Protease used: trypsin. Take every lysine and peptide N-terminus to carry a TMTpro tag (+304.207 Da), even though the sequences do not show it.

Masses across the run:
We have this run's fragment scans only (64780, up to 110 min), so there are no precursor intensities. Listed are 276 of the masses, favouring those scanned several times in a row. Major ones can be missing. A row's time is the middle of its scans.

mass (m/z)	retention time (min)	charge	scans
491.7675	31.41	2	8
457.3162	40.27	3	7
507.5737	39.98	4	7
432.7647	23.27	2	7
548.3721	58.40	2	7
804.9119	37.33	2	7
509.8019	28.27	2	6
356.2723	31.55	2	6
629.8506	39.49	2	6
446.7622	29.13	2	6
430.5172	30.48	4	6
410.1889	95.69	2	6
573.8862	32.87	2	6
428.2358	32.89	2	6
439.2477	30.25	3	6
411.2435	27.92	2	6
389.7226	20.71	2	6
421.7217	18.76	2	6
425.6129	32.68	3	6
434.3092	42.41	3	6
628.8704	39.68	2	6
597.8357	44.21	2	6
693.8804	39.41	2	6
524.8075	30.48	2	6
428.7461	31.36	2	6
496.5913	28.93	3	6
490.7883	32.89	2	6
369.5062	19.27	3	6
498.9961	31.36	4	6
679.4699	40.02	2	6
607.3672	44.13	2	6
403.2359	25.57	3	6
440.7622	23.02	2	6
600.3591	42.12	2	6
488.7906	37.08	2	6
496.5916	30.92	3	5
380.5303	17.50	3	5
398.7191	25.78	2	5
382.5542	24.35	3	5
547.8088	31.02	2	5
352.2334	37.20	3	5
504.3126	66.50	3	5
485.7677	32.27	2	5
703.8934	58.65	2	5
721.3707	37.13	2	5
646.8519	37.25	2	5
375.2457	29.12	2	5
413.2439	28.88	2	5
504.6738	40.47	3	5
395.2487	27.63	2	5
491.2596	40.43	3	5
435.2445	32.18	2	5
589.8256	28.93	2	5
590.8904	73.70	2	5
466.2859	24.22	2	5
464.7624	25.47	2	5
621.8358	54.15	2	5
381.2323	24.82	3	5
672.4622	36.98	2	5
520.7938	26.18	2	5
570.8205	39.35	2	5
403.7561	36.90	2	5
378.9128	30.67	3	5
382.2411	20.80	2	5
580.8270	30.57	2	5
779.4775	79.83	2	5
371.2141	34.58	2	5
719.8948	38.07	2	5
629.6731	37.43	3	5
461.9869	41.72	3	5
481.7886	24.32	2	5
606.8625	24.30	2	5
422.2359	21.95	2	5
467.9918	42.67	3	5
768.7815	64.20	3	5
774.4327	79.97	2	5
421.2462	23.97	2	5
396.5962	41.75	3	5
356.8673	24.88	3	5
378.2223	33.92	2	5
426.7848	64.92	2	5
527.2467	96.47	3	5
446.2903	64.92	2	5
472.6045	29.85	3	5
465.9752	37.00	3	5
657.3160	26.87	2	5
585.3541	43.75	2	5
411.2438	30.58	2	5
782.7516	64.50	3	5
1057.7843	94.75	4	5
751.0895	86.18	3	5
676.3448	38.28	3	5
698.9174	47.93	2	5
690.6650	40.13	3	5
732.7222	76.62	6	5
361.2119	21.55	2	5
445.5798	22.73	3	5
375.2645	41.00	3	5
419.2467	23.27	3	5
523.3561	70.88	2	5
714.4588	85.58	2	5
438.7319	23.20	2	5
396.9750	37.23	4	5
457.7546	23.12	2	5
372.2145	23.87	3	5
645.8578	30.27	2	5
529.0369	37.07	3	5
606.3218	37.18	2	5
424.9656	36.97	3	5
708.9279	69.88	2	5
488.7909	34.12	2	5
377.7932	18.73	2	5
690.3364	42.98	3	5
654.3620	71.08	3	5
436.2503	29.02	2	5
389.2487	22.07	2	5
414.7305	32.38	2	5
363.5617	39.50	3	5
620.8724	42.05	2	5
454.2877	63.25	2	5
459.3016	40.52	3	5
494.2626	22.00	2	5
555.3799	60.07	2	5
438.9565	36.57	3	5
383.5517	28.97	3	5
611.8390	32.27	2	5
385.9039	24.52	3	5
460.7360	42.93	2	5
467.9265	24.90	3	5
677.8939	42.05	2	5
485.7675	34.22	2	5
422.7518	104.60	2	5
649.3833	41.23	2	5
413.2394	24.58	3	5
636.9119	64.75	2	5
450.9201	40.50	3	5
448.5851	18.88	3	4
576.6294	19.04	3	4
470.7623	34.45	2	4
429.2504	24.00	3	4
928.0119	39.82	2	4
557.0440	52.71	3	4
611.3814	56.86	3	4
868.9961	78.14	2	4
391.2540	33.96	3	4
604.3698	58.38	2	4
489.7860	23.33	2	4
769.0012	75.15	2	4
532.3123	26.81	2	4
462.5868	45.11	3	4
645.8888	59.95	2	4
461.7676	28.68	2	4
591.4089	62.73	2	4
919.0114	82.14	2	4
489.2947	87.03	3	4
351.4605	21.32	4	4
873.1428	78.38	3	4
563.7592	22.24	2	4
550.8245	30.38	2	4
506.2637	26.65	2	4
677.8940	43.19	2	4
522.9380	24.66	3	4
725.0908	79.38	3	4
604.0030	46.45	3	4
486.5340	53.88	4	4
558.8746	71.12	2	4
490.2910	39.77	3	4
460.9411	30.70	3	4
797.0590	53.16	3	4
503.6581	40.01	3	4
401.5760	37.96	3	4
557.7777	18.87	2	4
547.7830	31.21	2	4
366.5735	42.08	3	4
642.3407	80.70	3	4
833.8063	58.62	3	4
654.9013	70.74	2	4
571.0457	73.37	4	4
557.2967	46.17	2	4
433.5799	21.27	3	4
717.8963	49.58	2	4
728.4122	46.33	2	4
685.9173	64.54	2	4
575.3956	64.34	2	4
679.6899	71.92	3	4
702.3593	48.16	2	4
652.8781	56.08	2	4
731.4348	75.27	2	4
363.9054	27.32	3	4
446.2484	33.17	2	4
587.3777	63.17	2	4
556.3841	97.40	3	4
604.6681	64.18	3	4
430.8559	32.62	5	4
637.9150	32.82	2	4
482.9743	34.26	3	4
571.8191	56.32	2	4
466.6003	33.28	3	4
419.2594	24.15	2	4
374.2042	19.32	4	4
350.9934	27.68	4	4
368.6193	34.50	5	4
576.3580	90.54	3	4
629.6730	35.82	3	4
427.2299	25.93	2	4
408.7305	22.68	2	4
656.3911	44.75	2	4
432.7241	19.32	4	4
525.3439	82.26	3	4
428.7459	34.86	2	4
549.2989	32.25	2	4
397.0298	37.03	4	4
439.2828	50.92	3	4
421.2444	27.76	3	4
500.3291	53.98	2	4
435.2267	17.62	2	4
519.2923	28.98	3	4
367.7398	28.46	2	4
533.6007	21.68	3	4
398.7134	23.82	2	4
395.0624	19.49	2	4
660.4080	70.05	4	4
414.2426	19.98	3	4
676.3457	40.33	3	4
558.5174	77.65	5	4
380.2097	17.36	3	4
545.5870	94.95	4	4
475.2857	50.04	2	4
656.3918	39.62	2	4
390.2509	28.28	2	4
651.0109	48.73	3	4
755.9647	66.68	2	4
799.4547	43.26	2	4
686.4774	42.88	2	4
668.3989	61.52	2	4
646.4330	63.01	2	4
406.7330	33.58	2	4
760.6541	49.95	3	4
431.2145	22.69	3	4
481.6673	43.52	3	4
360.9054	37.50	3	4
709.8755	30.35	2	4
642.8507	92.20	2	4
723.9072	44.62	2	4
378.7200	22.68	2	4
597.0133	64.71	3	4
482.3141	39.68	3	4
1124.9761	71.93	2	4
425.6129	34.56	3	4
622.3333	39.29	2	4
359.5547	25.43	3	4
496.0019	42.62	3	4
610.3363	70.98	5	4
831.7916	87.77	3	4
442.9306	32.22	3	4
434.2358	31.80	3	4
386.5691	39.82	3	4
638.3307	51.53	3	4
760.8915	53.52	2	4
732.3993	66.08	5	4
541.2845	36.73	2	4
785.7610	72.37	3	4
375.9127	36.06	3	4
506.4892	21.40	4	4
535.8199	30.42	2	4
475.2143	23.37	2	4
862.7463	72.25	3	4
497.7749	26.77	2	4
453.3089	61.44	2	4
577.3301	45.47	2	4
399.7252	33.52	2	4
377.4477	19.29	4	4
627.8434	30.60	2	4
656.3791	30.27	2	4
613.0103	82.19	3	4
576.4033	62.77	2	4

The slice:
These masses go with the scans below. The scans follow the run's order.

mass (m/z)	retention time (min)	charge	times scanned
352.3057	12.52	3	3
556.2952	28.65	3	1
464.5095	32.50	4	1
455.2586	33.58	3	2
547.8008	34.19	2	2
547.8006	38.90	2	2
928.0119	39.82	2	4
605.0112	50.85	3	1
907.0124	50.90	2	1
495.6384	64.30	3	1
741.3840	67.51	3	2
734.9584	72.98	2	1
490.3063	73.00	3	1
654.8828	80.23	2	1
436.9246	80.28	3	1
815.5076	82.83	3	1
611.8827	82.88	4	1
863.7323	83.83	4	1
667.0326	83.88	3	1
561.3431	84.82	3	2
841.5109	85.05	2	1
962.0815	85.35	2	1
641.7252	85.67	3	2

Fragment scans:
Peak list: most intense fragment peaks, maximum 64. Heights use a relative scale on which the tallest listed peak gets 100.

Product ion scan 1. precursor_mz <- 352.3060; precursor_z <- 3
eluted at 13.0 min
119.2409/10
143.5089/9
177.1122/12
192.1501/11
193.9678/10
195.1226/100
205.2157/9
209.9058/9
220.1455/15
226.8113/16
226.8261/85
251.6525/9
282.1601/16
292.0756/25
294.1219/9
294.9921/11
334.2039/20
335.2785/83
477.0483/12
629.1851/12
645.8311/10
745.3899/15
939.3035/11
Interpretation: none found

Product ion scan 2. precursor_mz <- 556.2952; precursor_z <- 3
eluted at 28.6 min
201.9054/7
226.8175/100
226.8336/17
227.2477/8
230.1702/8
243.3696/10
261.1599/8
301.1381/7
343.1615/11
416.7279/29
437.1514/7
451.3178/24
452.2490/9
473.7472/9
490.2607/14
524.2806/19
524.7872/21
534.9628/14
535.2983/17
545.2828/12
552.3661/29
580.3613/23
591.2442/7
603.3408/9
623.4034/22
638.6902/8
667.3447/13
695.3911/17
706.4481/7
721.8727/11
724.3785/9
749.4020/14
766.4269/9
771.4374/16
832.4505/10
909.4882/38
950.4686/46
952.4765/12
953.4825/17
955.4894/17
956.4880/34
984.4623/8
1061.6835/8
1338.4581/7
Interpretation: M(+15.99)NTPAHDEK
Match confidence: 99%
Assignments: 416.7279 [y4^2], 451.3178 [y1], 580.3613 [y2], 695.3911 [y3], 535.2983 [parent-64^3 iso1], 771.4374 [b5-64], 534.9628 [parent-64^3], 667.3447 [b3], 832.4505 [y4], 603.3408 [b3-64], 452.2490 [b1]

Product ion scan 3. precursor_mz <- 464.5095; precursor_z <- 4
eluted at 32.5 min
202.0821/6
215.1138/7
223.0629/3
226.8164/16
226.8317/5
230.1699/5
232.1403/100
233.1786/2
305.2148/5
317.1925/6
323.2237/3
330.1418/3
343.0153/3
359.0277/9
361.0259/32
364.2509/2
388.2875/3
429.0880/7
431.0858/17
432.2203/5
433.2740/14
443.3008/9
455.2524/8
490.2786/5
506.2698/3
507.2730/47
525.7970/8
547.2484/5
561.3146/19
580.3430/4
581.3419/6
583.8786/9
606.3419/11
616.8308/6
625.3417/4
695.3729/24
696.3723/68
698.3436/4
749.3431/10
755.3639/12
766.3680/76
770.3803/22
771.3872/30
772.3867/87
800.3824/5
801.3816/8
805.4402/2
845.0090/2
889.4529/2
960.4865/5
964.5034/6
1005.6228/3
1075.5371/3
Interpretation: SDVQAAKDDAAR
Match confidence: 99%
Assignments: 507.2730 [b2], 561.3146 [y8^2], 606.3419 [b3], 525.7970 [y7^2], 317.1925 [y3], 616.8308 [y9-17^2], 490.2786 [y6^2], 432.2203 [y4], 547.2484 [y5], 305.2148 [tag ion], 625.3417 [y9^2], 364.2509 [a1], 805.4402 [b5]

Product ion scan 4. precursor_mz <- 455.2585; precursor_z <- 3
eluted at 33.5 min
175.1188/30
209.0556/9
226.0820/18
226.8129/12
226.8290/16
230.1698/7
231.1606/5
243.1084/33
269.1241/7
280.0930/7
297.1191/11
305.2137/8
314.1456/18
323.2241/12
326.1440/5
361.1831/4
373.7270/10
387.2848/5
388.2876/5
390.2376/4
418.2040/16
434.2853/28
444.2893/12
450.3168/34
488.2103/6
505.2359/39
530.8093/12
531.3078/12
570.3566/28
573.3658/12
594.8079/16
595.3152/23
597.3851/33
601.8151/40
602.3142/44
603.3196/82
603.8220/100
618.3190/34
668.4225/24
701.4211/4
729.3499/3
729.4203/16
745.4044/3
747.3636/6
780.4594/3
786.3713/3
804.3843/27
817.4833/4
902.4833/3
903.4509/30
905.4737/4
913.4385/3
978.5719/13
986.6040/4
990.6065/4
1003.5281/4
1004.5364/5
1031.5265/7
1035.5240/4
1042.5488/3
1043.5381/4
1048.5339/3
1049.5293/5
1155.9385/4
Interpretation: RVGELSGGER
Match confidence: 99%
Assignments: 505.2359 [y5], 618.3190 [y6], 175.1188 [y1], 903.4509 [y9], 804.3843 [y8], 418.2040 [y4], 729.4203 [b4-17], 531.3078 [b8^2 iso1], 530.8093 [b8^2], 373.7270 [b4^2], 305.2137 [tag ion], 747.3636 [y7], 488.2103 [y5-17], 231.1606 [b1^2], 361.1831 [y3], 729.3499 [y7-18], 786.3713 [y8-18]

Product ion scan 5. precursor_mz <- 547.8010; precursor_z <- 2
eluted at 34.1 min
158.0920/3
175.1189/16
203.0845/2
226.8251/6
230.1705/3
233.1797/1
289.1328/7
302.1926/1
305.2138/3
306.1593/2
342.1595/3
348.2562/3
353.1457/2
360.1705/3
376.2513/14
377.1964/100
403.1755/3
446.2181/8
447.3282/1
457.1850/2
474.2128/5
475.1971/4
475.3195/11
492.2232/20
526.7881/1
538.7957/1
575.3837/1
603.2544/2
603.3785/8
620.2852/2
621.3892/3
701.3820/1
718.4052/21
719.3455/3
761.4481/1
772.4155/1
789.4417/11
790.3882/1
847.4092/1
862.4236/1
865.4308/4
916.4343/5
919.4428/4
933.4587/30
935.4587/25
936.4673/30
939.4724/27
Interpretation: AVQN(+0.98)AMR
Match confidence: 99%
Assignments: 377.1964 [y3], 718.4052 [b4], 492.2232 [y4], 175.1189 [y1], 376.2513 [b1], 789.4417 [b5], 475.3195 [b2], 603.3785 [b3], 289.1328 [y2-17], 474.2128 [y4-18], 475.1971 [y4-17], 360.1705 [y3-17], 719.3455 [y6], 348.2562 [a1], 158.0920 [y1-17], 305.2138 [tag ion], 306.1593 [y2], 620.2852 [y5], 203.0845 [int(AM)], 603.2544 [y5-17], 575.3837 [a3], 701.3820 [b4-17], 538.7957 [parent-18^2], 447.3282 [a2], 772.4155 [b5-17], 761.4481 [a5]

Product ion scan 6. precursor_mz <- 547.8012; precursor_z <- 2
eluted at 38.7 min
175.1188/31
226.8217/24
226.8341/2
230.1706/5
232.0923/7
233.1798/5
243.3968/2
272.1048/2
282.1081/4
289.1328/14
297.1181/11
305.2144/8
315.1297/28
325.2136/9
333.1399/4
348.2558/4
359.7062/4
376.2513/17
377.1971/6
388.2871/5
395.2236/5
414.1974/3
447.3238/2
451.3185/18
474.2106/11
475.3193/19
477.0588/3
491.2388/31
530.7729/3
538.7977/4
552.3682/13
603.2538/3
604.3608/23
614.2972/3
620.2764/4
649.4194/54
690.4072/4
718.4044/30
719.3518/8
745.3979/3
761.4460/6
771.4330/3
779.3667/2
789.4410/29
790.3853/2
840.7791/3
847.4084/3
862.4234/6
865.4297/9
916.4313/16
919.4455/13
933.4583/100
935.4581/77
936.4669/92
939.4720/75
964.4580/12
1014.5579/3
The same precursor as scan 5, but 5 min later. A modification may sit on another residue here, which would move the fragments between the two sites. Shared peaks include scan 5's b1, b2, b4, b5, y1, y3, y5 and y6.
Interpretation: AVQ(+0.98)NAMR
Match confidence: 99%
Assignments: 175.1188 [y1], 491.2388 [y4], 718.4044 [b4], 789.4410 [b5], 315.1297 [int(Q(+0.98)NA)], 604.3608 [b3], 475.3193 [b2], 376.2513 [b1], 289.1328 [y2-17], 474.2106 [y4-17], 305.2144 [tag ion], 719.3518 [y6], 377.1971 [y3], 761.4460 [a5], 620.2764 [y5], 348.2558 [a1], 690.4072 [a4], 538.7977 [parent-18^2], 414.1974 [int(VQ(+0.98)NA)], 771.4330 [b5-18], 603.2538 [y5-17], 447.3238 [a2]

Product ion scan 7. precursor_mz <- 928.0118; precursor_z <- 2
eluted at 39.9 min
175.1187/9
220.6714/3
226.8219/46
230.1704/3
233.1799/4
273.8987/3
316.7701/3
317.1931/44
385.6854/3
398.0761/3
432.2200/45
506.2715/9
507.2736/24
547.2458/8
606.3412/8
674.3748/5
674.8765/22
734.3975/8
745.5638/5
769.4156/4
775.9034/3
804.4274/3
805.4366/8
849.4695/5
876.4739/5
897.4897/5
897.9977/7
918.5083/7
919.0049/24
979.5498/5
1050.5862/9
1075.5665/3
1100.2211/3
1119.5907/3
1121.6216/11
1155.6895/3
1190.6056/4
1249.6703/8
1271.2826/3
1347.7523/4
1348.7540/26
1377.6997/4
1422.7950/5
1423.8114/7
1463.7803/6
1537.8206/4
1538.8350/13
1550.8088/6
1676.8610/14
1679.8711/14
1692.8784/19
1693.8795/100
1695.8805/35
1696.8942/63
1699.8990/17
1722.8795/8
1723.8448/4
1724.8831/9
Same neutral mass as scan 3, at another charge, but 7 min later. Shared peaks include scan 3's b2, b3, b5, y3, y4 and y5.
Interpretation: SDVQAAKDDAAR
Match confidence: 99%
Assignments: 432.2200 [y4], 317.1931 [y3], 1348.7540 [y10], 919.0049 [parent-18^2], 507.2736 [b2], 674.8765 [y10^2], 1538.8350 [b9], 1121.6216 [y8], 175.1187 [y1], 1050.5862 [y7], 805.4366 [b5], 734.3975 [b4], 547.2458 [y5], 606.3412 [b3], 1249.6703 [y9], 1423.8114 [b8], 1463.7803 [y11], 876.4739 [b6], 979.5498 [y6]

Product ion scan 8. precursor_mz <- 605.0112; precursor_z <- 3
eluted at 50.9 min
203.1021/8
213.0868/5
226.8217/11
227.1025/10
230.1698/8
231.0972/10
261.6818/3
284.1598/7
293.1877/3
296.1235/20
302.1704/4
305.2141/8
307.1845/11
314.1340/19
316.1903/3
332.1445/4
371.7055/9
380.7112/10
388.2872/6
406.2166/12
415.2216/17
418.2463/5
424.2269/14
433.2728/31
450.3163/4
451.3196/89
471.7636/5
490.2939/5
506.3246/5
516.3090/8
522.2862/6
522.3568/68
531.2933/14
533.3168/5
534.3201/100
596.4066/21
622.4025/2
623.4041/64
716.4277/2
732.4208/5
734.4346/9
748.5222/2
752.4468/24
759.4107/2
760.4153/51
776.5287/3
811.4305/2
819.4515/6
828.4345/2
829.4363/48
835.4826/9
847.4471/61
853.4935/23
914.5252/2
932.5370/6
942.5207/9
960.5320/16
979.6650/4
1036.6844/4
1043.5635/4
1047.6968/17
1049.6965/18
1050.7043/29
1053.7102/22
Interpretation: QTPESITETAK
Match confidence: 99%
Assignments: 534.3201 [b2], 451.3196 [y1], 522.3568 [y2], 623.4041 [y3], 847.4471 [b5], 760.4153 [b4], 829.4363 [b5-18], 433.2728 [b1], 752.4468 [y4], 853.4935 [y5], 296.1235 [int(PES-18)], 314.1340 [int(PES)], 960.5320 [b6], 231.0972 [int(TE)], 227.1025 [int(PE)], 734.4346 [y4-18], 835.4826 [y5-18], 942.5207 [b6-18], 516.3090 [b2-18], 305.2141 [tag ion], 203.1021 [int(TE-28)], 284.1598 [int(SIT-18)], 819.4515 [a5], 932.5370 [a6], 506.3246 [a2], 732.4208 [a4], 418.2463 [y5-18^2], 213.0868 [int(TE-18)], 1043.5635 [b7-18], 332.1445 [int(TET)], 302.1704 [int(SIT)], 261.6818 [y2^2]

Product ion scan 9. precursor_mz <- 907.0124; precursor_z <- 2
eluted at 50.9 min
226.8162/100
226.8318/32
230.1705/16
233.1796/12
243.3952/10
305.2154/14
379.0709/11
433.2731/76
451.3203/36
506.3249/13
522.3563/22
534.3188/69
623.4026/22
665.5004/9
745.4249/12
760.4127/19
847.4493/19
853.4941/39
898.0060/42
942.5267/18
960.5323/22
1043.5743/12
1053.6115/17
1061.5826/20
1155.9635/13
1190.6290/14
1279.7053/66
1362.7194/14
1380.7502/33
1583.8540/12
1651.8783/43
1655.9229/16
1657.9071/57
Same neutral mass as scan 8, at another charge and at about the same time. Shared peaks include scan 8's b2, b4, b5, b6, y1, y2, y3 and y5.
Interpretation: QTPESITETAK
Match confidence: 99%
Assignments: 433.2731 [b1], 534.3188 [b2], 1279.7053 [y9], 898.0060 [parent-18^2], 853.4941 [y5], 451.3203 [y1], 1380.7502 [y10], 623.4026 [y3], 960.5323 [b6], 522.3563 [y2], 1061.5826 [b7], 760.4127 [b4], 847.4493 [b5], 942.5267 [b6-18], 1053.6115 [y7], 305.2154 [tag ion], 1190.6290 [b8], 1362.7194 [b10], 506.3249 [a2], 1043.5743 [b7-18]

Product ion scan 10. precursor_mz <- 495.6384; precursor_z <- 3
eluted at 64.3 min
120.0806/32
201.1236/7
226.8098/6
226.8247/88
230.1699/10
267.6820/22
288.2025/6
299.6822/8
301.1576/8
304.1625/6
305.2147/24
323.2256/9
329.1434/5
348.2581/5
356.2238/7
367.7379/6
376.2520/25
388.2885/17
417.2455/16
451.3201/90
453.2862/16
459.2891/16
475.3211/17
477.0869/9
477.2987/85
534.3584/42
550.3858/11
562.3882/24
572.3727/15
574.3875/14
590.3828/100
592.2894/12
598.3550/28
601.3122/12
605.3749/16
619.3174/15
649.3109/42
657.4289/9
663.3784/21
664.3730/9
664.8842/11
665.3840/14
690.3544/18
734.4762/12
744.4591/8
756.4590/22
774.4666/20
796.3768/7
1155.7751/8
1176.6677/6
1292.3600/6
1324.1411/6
Interpretation: ATLPSLM(+15.99)K
Match confidence: 99%
Assignments: 590.3828 [b3], 451.3201 [y1], 477.2987 [b2], 534.3584 [y2-64], 598.3550 [y2], 376.2520 [b1], 562.3882 [a3], 305.2147 [tag ion], 267.6820 [y2-64^2], 756.4590 [b5-18], 774.4666 [b5], 459.2891 [b2-18], 572.3727 [b3-18], 734.4762 [y4-64], 299.6822 [y2^2], 356.2238 [y3^2], 201.1236 [int(SL)], 348.2581 [a1]

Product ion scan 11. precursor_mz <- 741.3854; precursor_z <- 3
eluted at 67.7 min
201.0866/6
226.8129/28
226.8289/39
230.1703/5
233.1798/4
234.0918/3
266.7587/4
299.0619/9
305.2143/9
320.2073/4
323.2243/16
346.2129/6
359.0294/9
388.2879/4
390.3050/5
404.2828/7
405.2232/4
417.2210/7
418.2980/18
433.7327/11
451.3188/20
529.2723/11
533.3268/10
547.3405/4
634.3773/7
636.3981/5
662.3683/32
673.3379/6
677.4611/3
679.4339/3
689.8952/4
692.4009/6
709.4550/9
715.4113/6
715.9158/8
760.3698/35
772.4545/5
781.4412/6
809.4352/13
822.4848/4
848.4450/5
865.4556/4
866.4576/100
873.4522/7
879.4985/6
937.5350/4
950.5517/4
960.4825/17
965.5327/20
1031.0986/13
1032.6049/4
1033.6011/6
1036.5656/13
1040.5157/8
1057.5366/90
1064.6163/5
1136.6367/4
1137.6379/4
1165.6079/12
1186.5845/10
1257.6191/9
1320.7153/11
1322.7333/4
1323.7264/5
Interpretation: IDEFGVAEPSISQQGANR
Match confidence: 99%
Assignments: 866.4576 [b5], 1057.5366 [y10], 760.3698 [y7], 662.3683 [b3], 965.5327 [b6], 418.2980 [b1], 960.4825 [y9], 1036.5656 [b7], 809.4352 [b4], 1165.6079 [b8], 529.2723 [y10^2], 533.3268 [b2], 1186.5845 [y11], 1257.6191 [y12], 305.2143 [tag ion], 1040.5157 [y10-17], 417.2210 [y4], 873.4522 [y8], 634.3773 [a3], 201.0866 [int(AE)], 673.3379 [y6], 781.4412 [a4], 848.4450 [b5-18], 390.3050 [a1], 937.5350 [a6]

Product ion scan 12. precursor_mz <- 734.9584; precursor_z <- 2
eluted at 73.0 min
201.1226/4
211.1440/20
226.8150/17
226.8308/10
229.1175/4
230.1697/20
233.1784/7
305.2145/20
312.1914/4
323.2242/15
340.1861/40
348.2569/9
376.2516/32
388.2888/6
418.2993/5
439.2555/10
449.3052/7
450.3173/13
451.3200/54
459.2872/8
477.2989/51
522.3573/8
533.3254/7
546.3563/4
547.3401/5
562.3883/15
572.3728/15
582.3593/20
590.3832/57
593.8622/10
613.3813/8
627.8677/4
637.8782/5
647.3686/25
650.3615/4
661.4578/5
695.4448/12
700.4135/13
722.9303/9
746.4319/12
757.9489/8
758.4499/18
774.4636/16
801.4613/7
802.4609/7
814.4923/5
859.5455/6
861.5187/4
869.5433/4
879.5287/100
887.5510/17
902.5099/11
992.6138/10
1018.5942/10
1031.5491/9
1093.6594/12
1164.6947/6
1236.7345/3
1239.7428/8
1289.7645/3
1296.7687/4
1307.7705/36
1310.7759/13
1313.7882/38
Compared with scan 10, the neutral mass is about 15.99 Da lighter. The peaks in common include that scan's b1, b2, b3, b5 and y1. Shifted by that mass: that scan's y2 to 582.3593.
Interpretation: ATLPSLMK
Match confidence: 98%
Assignments: 879.5287 [y5], 590.3832 [b3], 451.3200 [y1], 477.2989 [b2], 376.2516 [b1], 582.3593 [y2], 305.2145 [tag ion], 211.1440 [int(LP)], 887.5510 [b6], 774.4636 [b5], 562.3883 [a3], 572.3728 [b3-18], 695.4448 [y3], 1093.6594 [y7], 992.6138 [y6], 1018.5942 [b7], 348.2569 [a1], 459.2872 [b2-18], 449.3052 [a2], 201.1226 [int(SL)], 869.5433 [b6-18], 312.1914 [int(TLP)], 861.5187 [y5-18]

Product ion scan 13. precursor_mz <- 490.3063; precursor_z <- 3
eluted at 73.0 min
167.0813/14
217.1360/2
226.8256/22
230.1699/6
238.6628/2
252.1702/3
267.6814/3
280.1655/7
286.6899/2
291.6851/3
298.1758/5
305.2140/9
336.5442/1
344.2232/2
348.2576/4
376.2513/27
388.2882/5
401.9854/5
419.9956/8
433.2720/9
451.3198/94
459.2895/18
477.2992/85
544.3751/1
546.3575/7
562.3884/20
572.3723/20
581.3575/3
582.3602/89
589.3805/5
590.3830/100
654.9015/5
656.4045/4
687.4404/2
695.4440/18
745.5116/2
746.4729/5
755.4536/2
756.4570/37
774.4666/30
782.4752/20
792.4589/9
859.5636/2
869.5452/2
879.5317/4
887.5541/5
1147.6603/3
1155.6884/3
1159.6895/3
Same neutral mass as scan 12, at another charge and at about the same time. Shared peaks include scan 12's b2, b3, b5, b6, y1, y2, y3 and y5.
Interpretation: ATLPSLMK
Match confidence: 99%
Assignments: 590.3830 [b3], 451.3198 [y1], 582.3602 [y2], 477.2992 [b2], 756.4570 [b5-18], 774.4666 [b5], 376.2513 [b1], 562.3884 [a3], 782.4752 [y4], 572.3723 [b3-18], 459.2895 [b2-18], 695.4440 [y3], 305.2140 [tag ion], 280.1655 [int(LPS-18)], 298.1758 [int(LPS)], 887.5541 [b6], 746.4729 [a5], 879.5317 [y5], 348.2576 [a1], 291.6851 [y2^2], 687.4404 [b4], 869.5452 [b6-18]

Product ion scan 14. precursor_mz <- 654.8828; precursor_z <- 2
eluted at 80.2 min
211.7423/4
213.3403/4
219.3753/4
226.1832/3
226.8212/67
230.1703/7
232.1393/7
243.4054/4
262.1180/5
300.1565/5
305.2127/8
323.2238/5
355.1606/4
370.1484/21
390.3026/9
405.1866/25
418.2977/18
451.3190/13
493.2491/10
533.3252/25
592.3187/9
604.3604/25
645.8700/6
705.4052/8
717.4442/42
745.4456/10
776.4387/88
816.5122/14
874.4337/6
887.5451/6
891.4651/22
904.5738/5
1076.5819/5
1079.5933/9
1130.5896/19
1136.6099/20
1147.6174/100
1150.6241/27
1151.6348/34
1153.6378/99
Interpretation: LDAIVAW(+3.99)GR
Match confidence: 90%
Assignments: 776.4387 [y7], 717.4442 [b4], 604.3604 [b3], 405.1866 [y3-17], 533.3252 [b2], 891.4651 [y8], 418.2977 [b1], 816.5122 [b5], 493.2491 [y4], 592.3187 [y5], 390.3026 [a1], 305.2127 [tag ion], 705.4052 [y6], 232.1393 [y2], 874.4337 [y8-17], 887.5451 [b6], 645.8700 [parent-18^2], 300.1565 [int(DAI)]

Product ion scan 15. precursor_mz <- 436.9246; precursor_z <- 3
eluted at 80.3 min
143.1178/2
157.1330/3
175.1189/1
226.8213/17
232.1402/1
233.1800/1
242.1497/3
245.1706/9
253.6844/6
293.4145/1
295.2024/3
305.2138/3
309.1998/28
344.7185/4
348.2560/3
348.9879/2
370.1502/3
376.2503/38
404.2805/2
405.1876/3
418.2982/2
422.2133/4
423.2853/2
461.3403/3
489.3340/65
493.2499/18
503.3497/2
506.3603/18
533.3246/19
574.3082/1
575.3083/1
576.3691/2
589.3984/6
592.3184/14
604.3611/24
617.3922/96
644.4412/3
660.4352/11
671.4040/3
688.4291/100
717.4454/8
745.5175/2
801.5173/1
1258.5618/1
Same neutral mass as scan 14, at another charge and at about the same time. Recurring here: that scan's b1, b2, b3, b4, y2, y4 and y5.
Interpretation: LDAIVAW(+3.99)GR
Match confidence: 90%
Assignments: 604.3611 [b3], 533.3246 [b2], 493.2499 [y4], 592.3184 [y5], 717.4454 [b4], 422.2133 [y3], 405.1876 [y3-17], 305.2138 [tag ion], 576.3691 [a3], 418.2982 [b1], 232.1402 [y2], 175.1189 [y1]

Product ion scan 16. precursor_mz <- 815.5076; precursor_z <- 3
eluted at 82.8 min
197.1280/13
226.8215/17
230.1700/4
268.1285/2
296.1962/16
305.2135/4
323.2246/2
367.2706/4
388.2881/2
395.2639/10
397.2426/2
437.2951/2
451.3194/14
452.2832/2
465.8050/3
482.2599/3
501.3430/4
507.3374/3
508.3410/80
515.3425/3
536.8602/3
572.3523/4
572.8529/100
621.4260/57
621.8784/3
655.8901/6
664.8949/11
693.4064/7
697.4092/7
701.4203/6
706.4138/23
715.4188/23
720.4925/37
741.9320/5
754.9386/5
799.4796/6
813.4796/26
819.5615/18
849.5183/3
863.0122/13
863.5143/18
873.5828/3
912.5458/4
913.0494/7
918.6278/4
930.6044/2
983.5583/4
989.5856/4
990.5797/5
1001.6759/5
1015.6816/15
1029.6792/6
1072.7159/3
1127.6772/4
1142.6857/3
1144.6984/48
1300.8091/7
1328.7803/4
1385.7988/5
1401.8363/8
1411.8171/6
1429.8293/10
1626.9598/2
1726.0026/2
Interpretation: RLSLVGVDPSTPVVVLGK
Match confidence: 99%
Assignments: 572.8529 [b8^2], 508.3410 [y2], 621.4260 [y3], 1144.6984 [b8], 720.4925 [y4], 813.4796 [b13^2], 715.4188 [b11^2], 706.4138 [b11-18^2], 819.5615 [y5], 863.5143 [b14^2 iso1], 296.1962 [int(PVV)], 1015.6816 [y7], 451.3194 [y1], 863.0122 [b14^2], 197.1280 [int(PV)], 664.8949 [b10^2], 395.2639 [int(PVVV)], 1429.8293 [b11], 1401.8363 [a11], 1300.8091 [y10], 913.0494 [b15^2 iso1], 1411.8171 [b11-18], 655.8901 [b10-18^2], 1029.6792 [b7], 754.9386 [b12-18^2], 1001.6759 [a7], 918.6278 [y6], 305.2135 [tag ion], 1127.6772 [b8-17], 1328.7803 [b10], 912.5458 [b15^2], 482.2599 [int(PSTPV)], 515.3425 [b7^2], 873.5828 [b5], 465.8050 [b6^2], 437.2951 [b5^2], 930.6044 [b6], 397.2426 [int(TPVV)]

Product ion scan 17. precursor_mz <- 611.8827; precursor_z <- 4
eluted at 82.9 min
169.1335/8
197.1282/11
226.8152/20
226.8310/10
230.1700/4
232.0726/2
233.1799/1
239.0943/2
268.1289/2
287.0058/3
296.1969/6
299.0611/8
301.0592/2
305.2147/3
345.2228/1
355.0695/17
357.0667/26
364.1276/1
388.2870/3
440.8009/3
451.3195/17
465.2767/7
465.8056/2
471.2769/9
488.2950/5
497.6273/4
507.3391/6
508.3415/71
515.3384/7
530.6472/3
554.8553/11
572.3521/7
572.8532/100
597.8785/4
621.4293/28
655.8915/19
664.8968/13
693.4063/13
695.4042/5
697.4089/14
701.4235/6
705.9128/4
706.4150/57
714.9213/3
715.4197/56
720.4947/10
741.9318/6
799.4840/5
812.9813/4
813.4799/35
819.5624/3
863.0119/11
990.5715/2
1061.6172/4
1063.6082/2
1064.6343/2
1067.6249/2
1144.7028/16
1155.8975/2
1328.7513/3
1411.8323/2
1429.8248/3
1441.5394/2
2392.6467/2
The same neutral mass as scan 16, at another charge and at about the same time. Recurring here: that scan's b11^2, b13^2, b14^2, y1, y2, y3, y4 and y5.
Interpretation: RLSLVGVDPSTPVVVLGK
Match confidence: 99%
Assignments: 572.8532 [b8^2], 508.3415 [y2], 706.4150 [b11-18^2], 715.4197 [b11^2], 813.4799 [b13^2], 621.4293 [y3], 655.8915 [b10-18^2], 451.3195 [y1], 1144.7028 [b8], 664.8968 [b10^2], 863.0119 [b14^2], 197.1282 [int(PV)], 720.4947 [y4], 169.1335 [int(PV-28)], 515.3384 [b7^2], 296.1969 [int(PVV)], 819.5624 [y5], 305.2147 [tag ion], 1429.8248 [b11], 465.8056 [b6^2], 1411.8323 [b11-18]

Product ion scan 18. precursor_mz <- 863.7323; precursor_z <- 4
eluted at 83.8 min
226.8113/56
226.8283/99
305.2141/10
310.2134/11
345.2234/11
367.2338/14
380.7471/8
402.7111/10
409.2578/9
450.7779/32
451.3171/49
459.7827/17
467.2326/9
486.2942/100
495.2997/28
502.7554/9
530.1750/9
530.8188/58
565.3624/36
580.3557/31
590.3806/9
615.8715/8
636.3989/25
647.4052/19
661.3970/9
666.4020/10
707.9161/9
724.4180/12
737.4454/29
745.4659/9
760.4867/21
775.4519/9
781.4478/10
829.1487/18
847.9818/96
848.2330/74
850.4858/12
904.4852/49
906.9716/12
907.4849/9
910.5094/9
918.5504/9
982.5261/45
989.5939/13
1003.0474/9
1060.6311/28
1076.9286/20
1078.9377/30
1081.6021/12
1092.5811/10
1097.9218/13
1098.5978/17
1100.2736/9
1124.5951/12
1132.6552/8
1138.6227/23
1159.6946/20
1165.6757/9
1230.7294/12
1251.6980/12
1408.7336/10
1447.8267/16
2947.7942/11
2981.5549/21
Interpretation: TALGLGTAAVATTGSASGNVPVLGVGGMTANK
Match confidence: 99%
Assignments: 451.3171 [y1], 982.5261 [y7], 565.3624 [y2], 737.4454 [y4], 1060.6311 [b9], 636.3989 [y3], 1138.6227 [y9], 760.4867 [b5], 1159.6946 [b10], 647.4052 [b4], 1447.8267 [y12], 367.2338 [int(PVLG)], 989.5939 [b8], 850.4858 [y5-18], 1081.6021 [y8], 1230.7294 [b11], 1251.6980 [y10], 724.4180 [y12^2], 310.2134 [int(PVL)], 305.2141 [tag ion], 918.5504 [b7], 590.3806 [b3], 907.4849 [y6-18]

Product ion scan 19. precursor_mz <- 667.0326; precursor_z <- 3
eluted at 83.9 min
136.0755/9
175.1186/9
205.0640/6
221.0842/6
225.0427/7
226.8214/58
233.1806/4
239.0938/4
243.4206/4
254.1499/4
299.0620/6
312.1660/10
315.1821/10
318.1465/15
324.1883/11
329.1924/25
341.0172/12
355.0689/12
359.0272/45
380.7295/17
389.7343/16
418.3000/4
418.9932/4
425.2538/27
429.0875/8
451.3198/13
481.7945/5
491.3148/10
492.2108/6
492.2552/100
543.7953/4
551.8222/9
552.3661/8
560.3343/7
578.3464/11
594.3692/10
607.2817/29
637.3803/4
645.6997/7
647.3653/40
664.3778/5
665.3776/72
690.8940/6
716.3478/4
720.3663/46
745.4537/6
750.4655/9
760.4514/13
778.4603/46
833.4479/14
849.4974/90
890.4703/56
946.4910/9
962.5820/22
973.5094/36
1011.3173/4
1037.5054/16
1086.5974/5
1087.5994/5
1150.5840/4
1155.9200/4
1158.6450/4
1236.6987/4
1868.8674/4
Interpretation: SVSSLAIM(+15.99)GLIDYPGR
Match confidence: 99%
Assignments: 492.2552 [y4], 849.4974 [b6], 665.3776 [b4], 890.4703 [y8], 778.4603 [b5], 720.3663 [y6], 647.3653 [b4-18], 973.5094 [y9-64], 607.2817 [y5], 329.1924 [y3], 962.5820 [b7], 1037.5054 [y9], 318.1465 [int(IM(+15.99)G)], 833.4479 [y7], 760.4514 [b5-18], 578.3464 [b3], 312.1660 [y3-17], 491.3148 [b2], 136.0755 [immonium Y], 750.4655 [a5], 175.1186 [y1], 645.6997 [parent-64^3], 560.3343 [b3-18], 205.0640 [int(M(+15.99)G)], 1087.5994 [y10-64 iso1], 1086.5974 [y10-64], 637.3803 [a4], 1150.5840 [y10]

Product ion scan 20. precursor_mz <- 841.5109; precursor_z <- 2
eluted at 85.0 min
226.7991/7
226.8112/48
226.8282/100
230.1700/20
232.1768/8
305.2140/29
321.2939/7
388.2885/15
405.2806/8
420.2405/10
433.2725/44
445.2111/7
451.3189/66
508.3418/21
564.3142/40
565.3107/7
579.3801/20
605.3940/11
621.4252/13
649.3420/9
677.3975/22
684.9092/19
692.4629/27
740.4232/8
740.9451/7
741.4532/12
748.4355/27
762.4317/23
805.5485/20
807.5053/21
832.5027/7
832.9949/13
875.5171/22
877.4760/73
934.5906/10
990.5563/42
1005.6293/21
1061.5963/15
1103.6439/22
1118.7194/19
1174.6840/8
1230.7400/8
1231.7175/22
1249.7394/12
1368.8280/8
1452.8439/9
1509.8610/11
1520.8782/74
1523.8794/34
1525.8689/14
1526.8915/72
Interpretation: QMLAEILQK
Match confidence: 99%
Assignments: 877.4760 [b5], 451.3189 [y1], 433.2725 [b1], 990.5563 [b6], 564.3142 [b2], 305.2140 [tag ion], 748.4355 [b4], 692.4629 [y3], 1103.6439 [b7], 677.3975 [b3], 1231.7175 [b8], 1005.6293 [y6], 805.5485 [y4], 579.3801 [y2], 1118.7194 [y7], 832.9949 [parent-17^2], 1249.7394 [y8], 934.5906 [y5], 405.2806 [a1], 445.2111 [int(MLAE)], 832.5027 [parent-18^2]

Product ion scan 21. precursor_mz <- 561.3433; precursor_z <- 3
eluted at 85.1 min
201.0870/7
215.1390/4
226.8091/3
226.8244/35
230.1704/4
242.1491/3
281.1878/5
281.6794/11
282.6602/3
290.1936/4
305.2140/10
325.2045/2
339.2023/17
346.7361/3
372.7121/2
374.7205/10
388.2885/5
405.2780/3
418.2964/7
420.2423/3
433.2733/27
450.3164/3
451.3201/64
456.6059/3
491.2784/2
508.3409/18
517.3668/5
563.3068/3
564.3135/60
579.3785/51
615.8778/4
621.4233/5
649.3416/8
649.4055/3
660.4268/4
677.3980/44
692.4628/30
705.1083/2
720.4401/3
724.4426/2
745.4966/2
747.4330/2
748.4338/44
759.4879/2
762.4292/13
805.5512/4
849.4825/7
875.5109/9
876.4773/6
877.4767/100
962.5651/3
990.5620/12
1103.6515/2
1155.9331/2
The same neutral mass as scan 20, at another charge and at about the same time. Shared peaks include that scan's b4, b5, b6, b7, y1, y2, y3 and y4.
Interpretation: QMLAEILQK
Match confidence: 99%
Assignments: 877.4767 [b5], 451.3201 [y1], 564.3135 [b2], 579.3785 [y2], 677.3980 [b3], 748.4338 [b4], 692.4628 [y3], 433.2733 [b1], 990.5620 [b6], 281.6794 [y2-17^2], 305.2140 [tag ion], 849.4825 [a5], 201.0870 [int(AE)], 290.1936 [y2^2], 805.5512 [y4], 649.4055 [a3], 720.4401 [a4], 242.1491 [int(LQ)], 962.5651 [a6], 405.2780 [a1], 346.7361 [y3^2], 1103.6515 [b7]

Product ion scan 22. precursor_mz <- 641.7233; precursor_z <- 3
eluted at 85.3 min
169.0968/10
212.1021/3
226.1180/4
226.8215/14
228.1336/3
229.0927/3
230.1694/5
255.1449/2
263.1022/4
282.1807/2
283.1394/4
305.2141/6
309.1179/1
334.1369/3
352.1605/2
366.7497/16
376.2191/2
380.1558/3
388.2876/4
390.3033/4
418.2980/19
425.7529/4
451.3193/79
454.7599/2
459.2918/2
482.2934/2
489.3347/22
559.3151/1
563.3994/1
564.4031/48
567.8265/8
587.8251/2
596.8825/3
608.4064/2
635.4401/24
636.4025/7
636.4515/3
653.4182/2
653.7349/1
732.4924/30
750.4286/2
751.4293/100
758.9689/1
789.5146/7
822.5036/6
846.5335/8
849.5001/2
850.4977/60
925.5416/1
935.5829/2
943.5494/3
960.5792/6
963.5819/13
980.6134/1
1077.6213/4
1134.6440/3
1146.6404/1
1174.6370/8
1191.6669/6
Interpretation: LAFDVINGGPALK
Match confidence: 99%
Assignments: 751.4293 [b4], 451.3193 [y1], 850.4977 [b5], 564.4031 [y2], 732.4924 [y4], 635.4401 [y3], 489.3347 [b2], 418.2980 [b1], 366.7497 [y4^2], 963.5819 [b6], 169.0968 [int(PA)], 1174.6370 [b9-17], 846.5335 [y6], 636.4025 [b3], 789.5146 [y5], 822.5036 [a5], 960.5792 [y7], 1191.6669 [b9], 305.2141 [tag ion], 390.3033 [a1], 263.1022 [int(FD)], 226.1180 [int(GPA)], 283.1394 [int(GGPA)], 1077.6213 [b7], 212.1021 [int(GGP)], 943.5494 [y7-17], 334.1369 [int(AFD)], 228.1336 [int(IN)], 229.0927 [int(NGG)], 1134.6440 [b8], 608.4064 [a3], 935.5829 [a6], 282.1807 [int(PAL)]

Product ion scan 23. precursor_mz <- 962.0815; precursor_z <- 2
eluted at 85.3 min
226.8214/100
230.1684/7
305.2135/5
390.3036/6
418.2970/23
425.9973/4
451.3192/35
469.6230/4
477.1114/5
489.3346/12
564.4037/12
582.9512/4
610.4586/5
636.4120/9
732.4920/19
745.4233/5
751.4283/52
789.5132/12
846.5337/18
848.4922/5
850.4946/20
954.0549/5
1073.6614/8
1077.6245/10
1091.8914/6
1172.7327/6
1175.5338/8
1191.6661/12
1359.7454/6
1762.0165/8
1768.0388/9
Same neutral mass as scan 22, at another charge and at about the same time. Shared peaks include scan 22's b5, b7, b9, y1, y2, y4, y5 and y6.
Interpretation: LAFDVINGGPALK
Match confidence: 99%
Assignments: 751.4283 [b4], 451.3192 [y1], 418.2970 [b1], 850.4946 [b5], 732.4920 [y4], 846.5337 [y6], 1191.6661 [b9], 489.3346 [b2], 789.5132 [y5], 564.4037 [y2], 1077.6245 [b7], 1073.6614 [y8], 1172.7327 [y9], 1359.7454 [b11], 390.3036 [a1], 305.2135 [tag ion]

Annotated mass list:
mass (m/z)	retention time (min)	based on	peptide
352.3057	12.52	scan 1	unknown
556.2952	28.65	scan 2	M(+15.99)NTPAHDEK
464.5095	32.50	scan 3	SDVQAAKDDAAR
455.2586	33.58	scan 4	RVGELSGGER
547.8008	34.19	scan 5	AVQN(+0.98)AMR
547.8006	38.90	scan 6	AVQ(+0.98)NAMR
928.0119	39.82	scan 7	SDVQAAKDDAAR
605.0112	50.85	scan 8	QTPESITETAK
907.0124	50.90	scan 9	QTPESITETAK
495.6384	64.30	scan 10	ATLPSLM(+15.99)K
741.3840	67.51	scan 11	IDEFGVAEPSISQQGANR
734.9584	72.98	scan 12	ATLPSLMK
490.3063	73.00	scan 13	ATLPSLMK
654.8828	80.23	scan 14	LDAIVAW(+3.99)GR
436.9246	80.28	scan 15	LDAIVAW(+3.99)GR
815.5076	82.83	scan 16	RLSLVGVDPSTPVVVLGK
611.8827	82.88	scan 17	RLSLVGVDPSTPVVVLGK
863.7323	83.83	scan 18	TALGLGTAAVATTGSASGNVPVLGVGGMTANK
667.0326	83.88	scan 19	SVSSLAIM(+15.99)GLIDYPGR
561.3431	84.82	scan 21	QMLAEILQK
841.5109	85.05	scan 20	QMLAEILQK
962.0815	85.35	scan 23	LAFDVINGGPALK
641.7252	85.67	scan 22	LAFDVINGGPALK